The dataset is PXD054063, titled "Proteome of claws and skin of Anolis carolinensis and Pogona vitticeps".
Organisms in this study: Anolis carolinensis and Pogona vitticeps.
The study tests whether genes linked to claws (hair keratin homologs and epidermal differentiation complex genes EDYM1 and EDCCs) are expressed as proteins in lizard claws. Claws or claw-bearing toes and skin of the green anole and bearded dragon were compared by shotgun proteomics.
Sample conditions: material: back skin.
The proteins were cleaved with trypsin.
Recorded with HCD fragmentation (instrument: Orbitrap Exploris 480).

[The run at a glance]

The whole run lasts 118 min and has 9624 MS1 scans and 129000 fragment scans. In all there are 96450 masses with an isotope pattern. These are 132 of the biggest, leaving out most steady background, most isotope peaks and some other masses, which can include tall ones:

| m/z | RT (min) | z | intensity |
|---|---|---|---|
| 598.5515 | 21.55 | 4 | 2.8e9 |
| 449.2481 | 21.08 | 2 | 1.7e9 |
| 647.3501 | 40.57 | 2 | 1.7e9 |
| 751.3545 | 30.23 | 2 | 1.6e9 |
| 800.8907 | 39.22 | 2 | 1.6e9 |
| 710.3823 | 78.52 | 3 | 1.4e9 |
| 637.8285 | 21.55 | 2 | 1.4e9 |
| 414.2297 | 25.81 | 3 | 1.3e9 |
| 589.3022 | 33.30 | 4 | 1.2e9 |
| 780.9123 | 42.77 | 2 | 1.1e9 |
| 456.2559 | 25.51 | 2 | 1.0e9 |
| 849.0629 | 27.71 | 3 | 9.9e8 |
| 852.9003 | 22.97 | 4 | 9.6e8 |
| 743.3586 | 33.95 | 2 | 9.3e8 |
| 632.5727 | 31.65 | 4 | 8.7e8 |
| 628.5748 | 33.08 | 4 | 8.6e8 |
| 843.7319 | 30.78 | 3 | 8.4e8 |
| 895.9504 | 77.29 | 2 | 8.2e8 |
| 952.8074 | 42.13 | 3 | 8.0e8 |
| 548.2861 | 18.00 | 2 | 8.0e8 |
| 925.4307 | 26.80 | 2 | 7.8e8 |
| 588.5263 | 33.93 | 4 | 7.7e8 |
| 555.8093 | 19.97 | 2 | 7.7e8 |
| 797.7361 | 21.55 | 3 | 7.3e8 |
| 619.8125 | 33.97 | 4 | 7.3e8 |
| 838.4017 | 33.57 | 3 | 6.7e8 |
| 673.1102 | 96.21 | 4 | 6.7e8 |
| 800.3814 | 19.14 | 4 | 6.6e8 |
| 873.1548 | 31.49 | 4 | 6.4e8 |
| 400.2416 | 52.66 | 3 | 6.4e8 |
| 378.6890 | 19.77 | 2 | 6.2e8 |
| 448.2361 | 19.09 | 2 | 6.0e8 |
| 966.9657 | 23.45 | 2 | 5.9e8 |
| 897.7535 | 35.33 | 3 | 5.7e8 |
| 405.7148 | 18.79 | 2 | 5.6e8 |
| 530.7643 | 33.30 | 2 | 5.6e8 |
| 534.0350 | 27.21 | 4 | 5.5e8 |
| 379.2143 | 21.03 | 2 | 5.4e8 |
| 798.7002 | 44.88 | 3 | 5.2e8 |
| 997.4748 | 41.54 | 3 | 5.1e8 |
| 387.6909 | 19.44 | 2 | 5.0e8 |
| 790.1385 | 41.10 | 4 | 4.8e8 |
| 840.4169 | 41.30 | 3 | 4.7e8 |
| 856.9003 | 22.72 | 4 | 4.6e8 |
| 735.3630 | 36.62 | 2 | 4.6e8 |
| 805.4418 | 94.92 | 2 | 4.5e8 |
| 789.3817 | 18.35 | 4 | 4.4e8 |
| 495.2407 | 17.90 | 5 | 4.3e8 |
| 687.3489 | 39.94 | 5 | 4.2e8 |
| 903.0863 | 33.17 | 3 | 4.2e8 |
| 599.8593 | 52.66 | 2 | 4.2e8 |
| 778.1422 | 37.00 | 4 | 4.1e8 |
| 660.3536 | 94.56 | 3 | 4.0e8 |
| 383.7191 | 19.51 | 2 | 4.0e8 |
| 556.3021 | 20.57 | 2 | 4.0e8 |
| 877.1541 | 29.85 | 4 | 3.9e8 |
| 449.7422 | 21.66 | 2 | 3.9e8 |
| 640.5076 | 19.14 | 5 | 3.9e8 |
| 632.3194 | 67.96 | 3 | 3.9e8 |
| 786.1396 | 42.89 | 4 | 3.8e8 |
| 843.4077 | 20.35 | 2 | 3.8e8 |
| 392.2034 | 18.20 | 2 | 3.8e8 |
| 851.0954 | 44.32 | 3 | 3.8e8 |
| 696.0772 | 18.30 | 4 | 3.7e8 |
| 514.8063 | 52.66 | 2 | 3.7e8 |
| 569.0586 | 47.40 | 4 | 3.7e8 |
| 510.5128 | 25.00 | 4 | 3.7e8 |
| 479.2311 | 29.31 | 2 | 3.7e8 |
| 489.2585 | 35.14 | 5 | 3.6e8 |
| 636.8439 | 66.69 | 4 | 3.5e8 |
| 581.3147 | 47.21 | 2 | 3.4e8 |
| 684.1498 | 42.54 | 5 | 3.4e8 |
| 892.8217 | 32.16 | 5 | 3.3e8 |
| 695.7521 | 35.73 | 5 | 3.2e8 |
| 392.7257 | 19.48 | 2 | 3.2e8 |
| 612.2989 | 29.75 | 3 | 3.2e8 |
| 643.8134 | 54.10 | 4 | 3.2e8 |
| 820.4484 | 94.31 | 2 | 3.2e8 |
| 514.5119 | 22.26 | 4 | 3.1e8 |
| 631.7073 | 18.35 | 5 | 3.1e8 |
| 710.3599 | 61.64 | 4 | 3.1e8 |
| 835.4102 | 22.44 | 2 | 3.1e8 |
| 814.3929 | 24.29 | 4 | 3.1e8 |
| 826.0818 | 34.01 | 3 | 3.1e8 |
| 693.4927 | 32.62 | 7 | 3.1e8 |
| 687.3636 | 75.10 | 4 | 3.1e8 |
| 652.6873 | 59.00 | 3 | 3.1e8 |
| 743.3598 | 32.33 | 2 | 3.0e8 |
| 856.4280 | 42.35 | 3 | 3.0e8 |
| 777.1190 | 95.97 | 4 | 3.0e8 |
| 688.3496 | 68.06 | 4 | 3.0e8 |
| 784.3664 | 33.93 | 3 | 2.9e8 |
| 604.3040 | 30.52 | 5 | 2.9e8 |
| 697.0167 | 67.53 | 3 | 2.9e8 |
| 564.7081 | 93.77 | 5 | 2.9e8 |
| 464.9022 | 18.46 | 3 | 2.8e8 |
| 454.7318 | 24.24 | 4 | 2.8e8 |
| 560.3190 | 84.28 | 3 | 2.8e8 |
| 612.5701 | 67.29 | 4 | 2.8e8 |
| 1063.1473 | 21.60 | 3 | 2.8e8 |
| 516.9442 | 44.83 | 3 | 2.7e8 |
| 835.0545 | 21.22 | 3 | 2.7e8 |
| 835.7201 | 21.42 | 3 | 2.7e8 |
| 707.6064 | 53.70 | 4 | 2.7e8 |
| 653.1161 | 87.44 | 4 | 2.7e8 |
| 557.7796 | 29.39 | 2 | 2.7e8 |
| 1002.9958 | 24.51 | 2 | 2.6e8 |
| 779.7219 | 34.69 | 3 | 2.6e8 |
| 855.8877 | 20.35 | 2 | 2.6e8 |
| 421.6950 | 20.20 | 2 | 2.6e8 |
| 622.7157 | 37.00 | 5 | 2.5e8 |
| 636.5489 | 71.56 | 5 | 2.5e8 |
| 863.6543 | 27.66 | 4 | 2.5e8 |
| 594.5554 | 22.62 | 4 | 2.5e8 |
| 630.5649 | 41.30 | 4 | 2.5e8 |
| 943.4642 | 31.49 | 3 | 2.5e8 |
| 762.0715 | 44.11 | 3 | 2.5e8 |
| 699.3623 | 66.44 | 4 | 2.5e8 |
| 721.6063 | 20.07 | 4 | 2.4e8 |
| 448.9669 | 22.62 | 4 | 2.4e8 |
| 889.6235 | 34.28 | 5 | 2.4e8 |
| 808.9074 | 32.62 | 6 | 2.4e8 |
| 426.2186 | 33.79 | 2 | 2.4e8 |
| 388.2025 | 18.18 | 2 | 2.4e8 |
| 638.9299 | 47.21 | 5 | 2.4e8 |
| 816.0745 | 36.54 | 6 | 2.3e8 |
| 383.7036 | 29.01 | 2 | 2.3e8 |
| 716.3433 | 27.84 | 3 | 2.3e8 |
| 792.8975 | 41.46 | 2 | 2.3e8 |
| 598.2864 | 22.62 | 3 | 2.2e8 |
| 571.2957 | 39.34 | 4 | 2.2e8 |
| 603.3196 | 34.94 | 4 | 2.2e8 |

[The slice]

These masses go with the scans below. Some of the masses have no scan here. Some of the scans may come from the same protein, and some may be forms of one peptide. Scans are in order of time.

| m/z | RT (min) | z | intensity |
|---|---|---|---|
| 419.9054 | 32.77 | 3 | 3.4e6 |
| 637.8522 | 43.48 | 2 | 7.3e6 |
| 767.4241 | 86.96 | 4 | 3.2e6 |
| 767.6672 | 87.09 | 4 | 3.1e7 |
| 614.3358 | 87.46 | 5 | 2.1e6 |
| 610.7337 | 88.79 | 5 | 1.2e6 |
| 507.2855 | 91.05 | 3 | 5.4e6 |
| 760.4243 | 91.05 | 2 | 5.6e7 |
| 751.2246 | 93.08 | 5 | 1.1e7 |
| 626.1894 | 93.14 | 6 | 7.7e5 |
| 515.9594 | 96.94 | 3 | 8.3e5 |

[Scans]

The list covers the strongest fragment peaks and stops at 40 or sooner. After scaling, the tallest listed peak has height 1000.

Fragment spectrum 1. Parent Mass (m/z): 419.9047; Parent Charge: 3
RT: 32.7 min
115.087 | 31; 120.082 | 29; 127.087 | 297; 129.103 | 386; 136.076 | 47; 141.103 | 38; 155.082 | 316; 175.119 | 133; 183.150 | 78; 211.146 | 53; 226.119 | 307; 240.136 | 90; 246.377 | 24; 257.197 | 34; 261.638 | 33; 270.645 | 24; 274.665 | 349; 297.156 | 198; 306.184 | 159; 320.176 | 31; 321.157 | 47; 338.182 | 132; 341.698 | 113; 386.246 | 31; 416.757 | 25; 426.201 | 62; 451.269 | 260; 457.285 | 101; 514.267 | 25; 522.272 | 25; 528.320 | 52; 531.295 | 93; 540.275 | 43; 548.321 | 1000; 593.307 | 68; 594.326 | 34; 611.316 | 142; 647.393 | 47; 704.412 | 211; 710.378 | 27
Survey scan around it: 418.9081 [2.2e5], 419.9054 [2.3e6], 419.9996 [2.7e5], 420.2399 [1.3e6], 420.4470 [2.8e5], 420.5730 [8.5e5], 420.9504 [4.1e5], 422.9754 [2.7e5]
Putative peptide: [Delta:H(2)C(2)]-AGAAEKGVPLYR (probable)
Fragment annotation: 548.321 y4, 274.665 y4^2, 155.082 b2, 226.119 b3, 127.087 a2, 451.269 y3, 704.412 y6, 297.156 b4, 611.316 b7, 175.119 y1, 338.182 y2, 531.295 y4-NH3, 183.150 int PL-CO, 593.307 b7-H2O, 426.201 b5, 211.146 int PL, 136.076 imm(Y), 321.157 y2-NH3, 647.393 y5, 320.176 y2-H2O, 710.378 b8, 416.757 y7^2

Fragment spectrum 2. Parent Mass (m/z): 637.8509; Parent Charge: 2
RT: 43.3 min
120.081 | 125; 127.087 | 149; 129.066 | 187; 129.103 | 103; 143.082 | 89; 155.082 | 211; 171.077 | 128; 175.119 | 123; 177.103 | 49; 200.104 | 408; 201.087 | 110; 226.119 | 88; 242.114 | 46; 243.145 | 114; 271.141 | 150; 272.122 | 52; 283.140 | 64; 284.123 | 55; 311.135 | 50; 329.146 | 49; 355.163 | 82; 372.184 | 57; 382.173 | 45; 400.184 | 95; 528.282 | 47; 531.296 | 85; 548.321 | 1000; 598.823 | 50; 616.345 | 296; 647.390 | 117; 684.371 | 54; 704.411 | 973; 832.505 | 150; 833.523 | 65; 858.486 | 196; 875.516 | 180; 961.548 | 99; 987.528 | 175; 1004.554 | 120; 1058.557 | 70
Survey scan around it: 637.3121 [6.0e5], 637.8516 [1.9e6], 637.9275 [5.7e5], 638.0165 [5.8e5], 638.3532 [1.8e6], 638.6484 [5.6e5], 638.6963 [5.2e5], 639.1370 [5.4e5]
Relative to scan 1, the neutral mass is about 16.99 Da heavier. Recurring here: scan 1's y1, y4, y5 and y6.
Putative peptide: AGAAEK[Carbamyl]GVPLYR (probable)
Fragment annotation: 548.321 y4, 704.411 y6, 200.104 b3, 858.486 y7-NH3, 129.066 b2, 875.516 y7, 987.528 y8-NH3, 271.141 b4, 175.119 y1, 1004.554 y8, 647.390 y5, 243.145 a4, 201.087 int AE, 400.184 b5, 143.082 int AA, 531.296 y4-NH3, 1058.557 y9-NH3, 329.146 int GAAE, 382.173 b5-H2O

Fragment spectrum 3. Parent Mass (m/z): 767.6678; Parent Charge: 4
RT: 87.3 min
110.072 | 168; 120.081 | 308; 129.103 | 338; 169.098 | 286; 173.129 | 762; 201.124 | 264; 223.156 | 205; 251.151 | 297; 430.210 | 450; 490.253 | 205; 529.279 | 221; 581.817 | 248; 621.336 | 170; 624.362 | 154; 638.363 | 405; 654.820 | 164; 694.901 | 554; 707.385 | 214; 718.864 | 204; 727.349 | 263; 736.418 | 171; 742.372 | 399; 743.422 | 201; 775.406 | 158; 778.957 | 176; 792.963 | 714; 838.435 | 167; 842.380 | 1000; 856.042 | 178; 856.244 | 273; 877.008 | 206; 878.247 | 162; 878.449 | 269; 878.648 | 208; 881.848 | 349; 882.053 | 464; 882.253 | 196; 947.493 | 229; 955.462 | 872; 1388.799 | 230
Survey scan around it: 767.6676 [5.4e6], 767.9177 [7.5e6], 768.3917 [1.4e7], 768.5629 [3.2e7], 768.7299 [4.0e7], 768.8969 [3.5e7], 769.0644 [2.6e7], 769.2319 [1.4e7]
Putative peptide: HIADLAGNKELILPVPAFNVIN[Deamidated]GGSHAGNK (probable)
Fragment annotation: 842.380 y9, 955.462 y10, 792.963 b15^2, 694.901 b13^2, 430.210 int PAFN, 638.363 b12^2, 742.372 y15^2, 129.103 y1-H2O, 120.081 imm(F), 251.151 b2, 169.098 int PA, 727.349 y8, 581.817 b11^2, 1388.799 b13, 529.279 int PAFNV, 877.008 b17^2, 223.156 a2, 743.422 b14^2, 621.336 b6, 110.072 imm(H)

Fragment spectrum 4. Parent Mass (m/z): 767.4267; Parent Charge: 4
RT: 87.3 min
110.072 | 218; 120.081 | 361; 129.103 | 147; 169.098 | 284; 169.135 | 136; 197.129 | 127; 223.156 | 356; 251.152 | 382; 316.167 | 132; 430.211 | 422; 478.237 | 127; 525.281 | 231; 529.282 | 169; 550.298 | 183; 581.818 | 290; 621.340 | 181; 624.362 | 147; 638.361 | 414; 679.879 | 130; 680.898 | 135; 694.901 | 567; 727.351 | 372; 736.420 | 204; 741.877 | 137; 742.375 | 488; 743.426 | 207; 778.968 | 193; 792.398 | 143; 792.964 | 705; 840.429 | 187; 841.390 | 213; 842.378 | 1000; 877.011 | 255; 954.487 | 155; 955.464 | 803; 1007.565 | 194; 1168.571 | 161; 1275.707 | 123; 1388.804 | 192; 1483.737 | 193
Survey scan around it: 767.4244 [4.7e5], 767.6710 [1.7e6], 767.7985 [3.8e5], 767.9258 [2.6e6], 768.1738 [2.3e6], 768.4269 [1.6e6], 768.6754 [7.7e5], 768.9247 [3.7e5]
Compared with scan 3, the neutral mass is about 0.96 Da lighter. Recurring here: that scan's b11^2, b12^2, b13, b13^2, b14^2, b15^2, b17^2 and y8. Moved by the same mass, divided by the ion's charge: that scan's y10 to 954.487, y15^2 to 741.877.
Putative peptide: HIADLAGNKELILPVPAFNVINGGSHAGNK (probable)
Fragment annotation: 792.964 b15^2, 694.901 b13^2, 430.211 int PAFN, 638.361 b12^2, 251.152 b2, 727.351 y8, 120.081 imm(F), 223.156 a2, 581.818 b11^2, 169.098 int PA, 877.011 b17^2, 525.281 b10^2, 110.072 imm(H), 841.390 y9, 743.426 b14^2, 1007.565 b19^2, 1388.804 b13, 550.298 b5, 621.340 b6, 529.282 int PAFNV, 954.487 y10, 129.103 y1-H2O, 792.398 b8, 741.877 y15^2, 169.135 int PV-CO, 316.167 int PAF, 197.129 int PV, 1275.707 b12

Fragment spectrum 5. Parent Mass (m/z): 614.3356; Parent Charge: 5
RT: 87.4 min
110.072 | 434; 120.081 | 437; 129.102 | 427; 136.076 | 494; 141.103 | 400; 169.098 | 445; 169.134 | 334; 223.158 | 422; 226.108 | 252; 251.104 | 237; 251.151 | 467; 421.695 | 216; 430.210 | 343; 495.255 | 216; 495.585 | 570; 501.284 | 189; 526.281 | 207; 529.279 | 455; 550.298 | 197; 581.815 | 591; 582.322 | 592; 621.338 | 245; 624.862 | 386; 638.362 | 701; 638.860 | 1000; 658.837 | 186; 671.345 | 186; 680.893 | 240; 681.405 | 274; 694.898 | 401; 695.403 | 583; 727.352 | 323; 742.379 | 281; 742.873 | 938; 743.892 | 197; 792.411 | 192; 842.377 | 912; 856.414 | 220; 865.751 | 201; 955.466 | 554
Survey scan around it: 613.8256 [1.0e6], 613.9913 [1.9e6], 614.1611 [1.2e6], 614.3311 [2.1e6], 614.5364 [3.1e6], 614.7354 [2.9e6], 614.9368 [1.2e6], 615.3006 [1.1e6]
The same neutral mass as scan 3, at another charge and at about the same time. Recurring here: scan 3's b6, b11^2, b12^2, b13^2, y8, y9, y10 and y15^2.
Putative peptide: HIADLAGNKELILPVPAFNVIN[Deamidated]GGSHAGNK (probable)
Fragment annotation: 638.860 b12^2 iso1, 842.377 y9, 638.362 b12^2, 582.322 b11^2 iso1, 581.815 b11^2, 695.403 b13^2 iso1, 955.466 y10, 251.151 b2, 529.279 int PAFNV, 169.098 int PA, 120.081 imm(F), 110.072 imm(H), 129.102 y1-H2O, 223.158 a2, 694.898 b13^2, 141.103 int PA-CO, 430.210 int PAFN, 727.352 y8, 742.379 y15^2, 621.338 b6, 495.255 y15^3, 421.695 y9^2, 526.281 y5, 550.298 b5, 792.411 b8

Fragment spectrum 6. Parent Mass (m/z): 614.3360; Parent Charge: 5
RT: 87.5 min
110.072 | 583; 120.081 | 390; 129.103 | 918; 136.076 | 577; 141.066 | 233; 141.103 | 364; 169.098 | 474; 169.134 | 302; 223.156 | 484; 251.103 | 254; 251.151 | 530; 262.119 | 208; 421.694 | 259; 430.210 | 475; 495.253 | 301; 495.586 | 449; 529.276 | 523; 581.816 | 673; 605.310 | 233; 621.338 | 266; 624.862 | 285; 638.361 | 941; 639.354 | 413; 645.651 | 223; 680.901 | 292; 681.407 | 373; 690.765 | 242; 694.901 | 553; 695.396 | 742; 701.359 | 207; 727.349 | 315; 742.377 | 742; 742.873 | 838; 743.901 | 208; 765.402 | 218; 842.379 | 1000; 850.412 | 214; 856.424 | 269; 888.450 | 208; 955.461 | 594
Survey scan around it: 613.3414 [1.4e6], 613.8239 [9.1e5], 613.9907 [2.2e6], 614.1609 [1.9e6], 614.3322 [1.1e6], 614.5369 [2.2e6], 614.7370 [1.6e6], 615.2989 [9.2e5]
The same neutral mass as scan 3, at another charge and at about the same time. Recurring here: that scan's b6, b11^2, b12^2, b13^2, y8, y9, y10 and y15^2.
Putative peptide: HIADLAGNKELILPVPAFNVIN[Deamidated]GGSHAGNK (probable)
Fragment annotation: 842.379 y9, 638.361 b12^2, 129.103 y1-H2O, 742.873 y15^2 iso1, 695.396 b13^2 iso1, 742.377 y15^2, 581.816 b11^2, 955.461 y10, 110.072 imm(H), 694.901 b13^2, 251.151 b2, 529.276 int PAFNV, 223.156 a2, 430.210 int PAFN, 169.098 int PA, 495.586 y15^3 iso1, 120.081 imm(F), 141.103 int PA-CO, 727.349 y8, 495.253 y15^3, 621.338 b6, 421.694 y9^2, 262.119 int FN, 888.450 y18-NH3^2

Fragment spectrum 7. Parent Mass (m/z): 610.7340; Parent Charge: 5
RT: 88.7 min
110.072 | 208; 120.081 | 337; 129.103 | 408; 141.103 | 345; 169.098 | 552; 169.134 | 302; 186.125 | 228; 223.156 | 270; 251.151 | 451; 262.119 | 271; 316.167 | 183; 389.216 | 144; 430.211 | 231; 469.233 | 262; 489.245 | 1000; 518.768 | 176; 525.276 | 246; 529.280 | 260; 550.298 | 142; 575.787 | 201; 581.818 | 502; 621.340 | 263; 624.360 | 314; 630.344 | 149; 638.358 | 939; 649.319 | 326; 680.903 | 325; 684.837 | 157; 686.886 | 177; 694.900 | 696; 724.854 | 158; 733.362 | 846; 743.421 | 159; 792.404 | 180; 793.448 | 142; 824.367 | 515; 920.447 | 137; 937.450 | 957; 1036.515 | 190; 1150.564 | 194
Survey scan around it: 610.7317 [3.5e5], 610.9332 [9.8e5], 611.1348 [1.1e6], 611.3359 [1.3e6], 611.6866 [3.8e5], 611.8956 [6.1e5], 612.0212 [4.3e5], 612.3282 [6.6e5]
Against scan 4, this peptide measures about 17.04 Da lighter. The peaks in common include scan 4's b5, b6, b8, b10^2, b11^2, b12^2, b13^2 and b14^2. Moved by the same mass, divided by the ion's charge: scan 4's y10 to 937.450, y15^2 to 733.362.
Putative peptide: HIADLAGNKELILPVPAFNVIN[Ammonia-loss]GGSHAGNK (favoured); else HIADLAGNKELILPVPAFNVINGGSHAGN[Ammonia-loss]K (outside chance)
Fragment annotation (first sequence): 489.245 y15^3, 937.450 y10, 638.358 b12^2, 733.362 y15^2, 694.900 b13^2, 169.098 int PA, 824.367 y9, 581.818 b11^2, 251.151 b2, 129.103 y1-H2O, 141.103 int PA-CO, 120.081 imm(F), 649.319 y13^2, 262.119 int FN, 223.156 a2, 621.340 b6, 469.233 y10^2, 529.280 int PAFNV, 525.276 b10^2, 430.211 int PAFN, 110.072 imm(H), 575.787 y12^2, 1150.564 y12, 1036.515 y11, 316.167 int PAF, 792.404 b8, 518.768 y11^2, 743.421 b14^2, 724.854 y15-NH3^2, 684.837 y14^2, 389.216 y4, 550.298 b5

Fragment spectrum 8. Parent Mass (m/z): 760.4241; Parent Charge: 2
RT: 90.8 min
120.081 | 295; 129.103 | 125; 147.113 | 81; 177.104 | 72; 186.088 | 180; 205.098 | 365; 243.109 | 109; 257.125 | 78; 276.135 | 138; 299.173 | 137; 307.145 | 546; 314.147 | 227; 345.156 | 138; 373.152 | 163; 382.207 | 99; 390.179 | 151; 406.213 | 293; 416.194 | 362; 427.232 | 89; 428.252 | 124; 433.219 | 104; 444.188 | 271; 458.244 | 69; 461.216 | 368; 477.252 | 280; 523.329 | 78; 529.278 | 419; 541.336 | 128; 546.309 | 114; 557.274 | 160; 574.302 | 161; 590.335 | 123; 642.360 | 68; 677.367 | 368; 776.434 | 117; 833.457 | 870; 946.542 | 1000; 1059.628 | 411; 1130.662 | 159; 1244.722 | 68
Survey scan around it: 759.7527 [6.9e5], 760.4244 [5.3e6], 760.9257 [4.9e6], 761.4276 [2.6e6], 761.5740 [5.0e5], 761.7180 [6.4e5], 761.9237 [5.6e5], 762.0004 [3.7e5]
Putative peptide: FGANAILGVSLAVC[Carbamidomethyl]K (secure)
Fragment annotation: 946.542 y9, 833.457 y8, 307.145 y2, 1059.628 y10, 677.367 y6, 461.216 b5, 205.098 b2, 120.081 imm(F), 406.213 y3, 477.252 y4, 444.188 b5-NH3, 314.147 int GANA, 186.088 int AN, 373.152 b4-NH3, 574.302 b6, 557.274 b6-NH3, 1130.662 y11, 390.179 b4, 276.135 b3, 299.173 int NAI, 129.103 y1-H2O, 590.335 y5, 776.434 y7, 546.309 a6, 243.109 int GAN, 433.219 a5, 147.113 y1, 257.125 int ANA, 177.104 a2

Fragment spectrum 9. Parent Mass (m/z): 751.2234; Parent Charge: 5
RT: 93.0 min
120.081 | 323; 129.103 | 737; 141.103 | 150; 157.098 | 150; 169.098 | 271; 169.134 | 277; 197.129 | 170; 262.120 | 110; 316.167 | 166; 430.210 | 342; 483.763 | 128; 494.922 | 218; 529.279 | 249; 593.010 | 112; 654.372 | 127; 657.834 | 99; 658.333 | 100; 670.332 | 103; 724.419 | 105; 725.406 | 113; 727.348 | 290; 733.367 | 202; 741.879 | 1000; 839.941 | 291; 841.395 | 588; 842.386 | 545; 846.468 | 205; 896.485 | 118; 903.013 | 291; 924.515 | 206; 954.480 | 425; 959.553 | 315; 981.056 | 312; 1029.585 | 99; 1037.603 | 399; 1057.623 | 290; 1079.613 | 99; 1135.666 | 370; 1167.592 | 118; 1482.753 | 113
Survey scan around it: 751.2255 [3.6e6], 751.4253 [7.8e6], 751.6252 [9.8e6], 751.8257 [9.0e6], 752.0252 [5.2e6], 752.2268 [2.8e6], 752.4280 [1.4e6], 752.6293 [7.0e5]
Relative to scan 4, this peptide measures about 685.40 Da heavier. Recurring here: scan 4's y8, y9, y10 and y15^2. Shifted by that mass, divided by the ion's charge: that scan's b11^2 to 924.515 (b17^2 here), b12^2 to 981.056 (b18^2 here), b13^2 to 1037.603 (b19^2 here), b15^2 to 1135.666 (b21^2 here).
Putative peptide: GVPLYRHIADLAGNKELILPVPAFNVINGGSHAGNK (probable)
Fragment annotation: 741.879 y15^2, 129.103 a2, 841.395 y9, 954.480 y10, 1037.603 b19^2, 1135.666 b21^2, 430.210 int PAFN, 120.081 imm(F), 981.056 b18^2, 839.941 y17^2, 727.348 y8, 169.134 int VP-CO, 169.098 int PA, 529.279 int PAFNV, 494.922 y15^3, 924.515 b17^2, 733.367 y15-NH3^2, 197.129 int VP, 316.167 int PAF, 141.103 int PA-CO, 157.098 b2, 654.372 b18^3, 896.485 y18^2, 1167.592 y12, 1482.753 y15, 262.120 int FN, 724.419 b20^3, 670.332 y7, 658.333 y13^2 iso1, 657.834 y13^2

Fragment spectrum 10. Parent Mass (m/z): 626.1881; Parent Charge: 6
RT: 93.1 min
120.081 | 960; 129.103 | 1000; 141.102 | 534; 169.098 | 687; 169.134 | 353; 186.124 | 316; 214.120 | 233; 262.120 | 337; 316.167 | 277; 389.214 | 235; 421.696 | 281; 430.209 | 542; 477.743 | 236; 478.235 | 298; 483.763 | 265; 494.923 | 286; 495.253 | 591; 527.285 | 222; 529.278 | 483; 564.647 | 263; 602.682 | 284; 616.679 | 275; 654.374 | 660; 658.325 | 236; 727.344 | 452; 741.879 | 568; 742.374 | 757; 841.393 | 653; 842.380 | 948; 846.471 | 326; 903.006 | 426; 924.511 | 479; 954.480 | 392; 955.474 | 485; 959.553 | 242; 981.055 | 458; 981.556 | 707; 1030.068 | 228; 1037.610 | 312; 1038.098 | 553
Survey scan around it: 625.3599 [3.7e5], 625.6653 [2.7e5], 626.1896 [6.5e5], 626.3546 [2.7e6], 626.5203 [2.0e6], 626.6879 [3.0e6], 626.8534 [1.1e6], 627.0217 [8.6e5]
Same neutral mass as scan 9, at another charge and at about the same time. Recurring here: that scan's b18^2, b18^3, b19^2, y8, y9, y10, y15^2 and y15^3.
Putative peptide: GVPLYRHIADLAGNKELILPVPAFNVINGGSHAGNK (probable)
Fragment annotation: 129.103 a2, 120.081 imm(F), 981.556 b18^2 iso1, 169.098 int PA, 654.374 b18^3, 841.393 y9, 741.879 y15^2, 430.209 int PAFN, 141.102 int PA-CO, 529.278 int PAFNV, 924.511 b17^2, 981.055 b18^2, 727.344 y8, 954.480 y10, 262.120 int FN, 186.124 int NV-CO, 1037.610 b19^2, 494.923 y15^3, 316.167 int PAF, 616.679 b17^3, 477.743 y10^2, 389.214 y4, 214.120 int NV

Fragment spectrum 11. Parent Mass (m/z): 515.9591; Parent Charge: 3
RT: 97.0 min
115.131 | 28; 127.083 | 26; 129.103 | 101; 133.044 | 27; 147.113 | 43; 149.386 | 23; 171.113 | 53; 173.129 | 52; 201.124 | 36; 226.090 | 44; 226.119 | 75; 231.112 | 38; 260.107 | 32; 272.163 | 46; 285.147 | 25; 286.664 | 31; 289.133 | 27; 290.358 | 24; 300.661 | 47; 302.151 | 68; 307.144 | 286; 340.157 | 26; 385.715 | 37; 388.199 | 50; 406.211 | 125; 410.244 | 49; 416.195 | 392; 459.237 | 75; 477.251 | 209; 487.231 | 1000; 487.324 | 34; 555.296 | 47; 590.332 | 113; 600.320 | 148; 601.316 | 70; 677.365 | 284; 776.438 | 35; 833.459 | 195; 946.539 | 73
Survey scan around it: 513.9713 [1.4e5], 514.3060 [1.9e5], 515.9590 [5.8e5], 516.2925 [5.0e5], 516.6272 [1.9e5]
Against scan 8, this peptide measures about 26.02 Da heavier. The peaks in common include scan 8's y2, y3, y4, y5, y6, y7, y8 and y9. Shifted by that mass: that scan's b2 to 231.112, b3 to 302.151, b4 to 416.195, b5 to 487.231, b6 to 600.320.
Putative peptide: [Delta:H(2)C(2)]-FGANAILGVSLAVC[Carbamidomethyl]K (probable)
Fragment annotation: 487.231 b5, 416.195 b4, 307.144 y2, 677.365 y6, 477.251 y4, 833.459 y8, 600.320 b6, 406.211 y3, 590.332 y5, 129.103 y1-H2O, 459.237 y4-H2O, 946.539 y9, 302.151 b3, 171.113 int LG, 173.129 int SL-CO, 388.199 a4, 272.163 int SLA, 147.113 y1, 231.112 b2, 201.124 int SL, 776.438 y7, 260.107 int VC[Carbamidomethyl], 133.044 imm(C(cam)), 289.133 y2-H2O

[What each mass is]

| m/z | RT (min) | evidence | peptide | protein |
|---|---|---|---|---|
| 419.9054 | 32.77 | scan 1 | [Delta:H(2)C(2)]-AGAAEKGVPLYR | ENO3 |
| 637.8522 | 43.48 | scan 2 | AGAAEK[Carbamyl]GVPLYR | ENO3 |
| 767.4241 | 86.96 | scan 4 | HIADLAGNKELILPVPAFNVINGGSHAGNK | ENO3 |
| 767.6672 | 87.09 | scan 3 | HIADLAGNKELILPVPAFNVIN[Deamidated]GGSHAGNK | ENO3 |
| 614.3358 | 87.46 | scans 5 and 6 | HIADLAGNKELILPVPAFNVIN[Deamidated]GGSHAGNK | ENO3 |
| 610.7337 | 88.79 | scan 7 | HIADLAGNKELILPVPAFNVIN[Ammonia-loss]GGSHAGNK (uncertain) | ENO3, if the peptide is right |
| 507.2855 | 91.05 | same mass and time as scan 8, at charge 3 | FGANAILGVSLAVC[Carbamidomethyl]K | ENO3 |
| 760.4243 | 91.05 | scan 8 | FGANAILGVSLAVC[Carbamidomethyl]K | ENO3 |
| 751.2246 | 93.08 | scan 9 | GVPLYRHIADLAGNKELILPVPAFNVINGGSHAGNK | ENO3 |
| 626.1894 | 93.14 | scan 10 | GVPLYRHIADLAGNKELILPVPAFNVINGGSHAGNK | ENO3 |
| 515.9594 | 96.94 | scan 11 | [Delta:H(2)C(2)]-FGANAILGVSLAVC[Carbamidomethyl]K | ENO3 |

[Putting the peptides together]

- Scans 1, 2, 3, 4, 5, 6, 8, 9, 10 and 11: 4 peptides of Beta-enolase (ENO3, A0ABM5EJR9). These scans cover residues 106-162 of its 434 residues. Scan 7 may belong here too.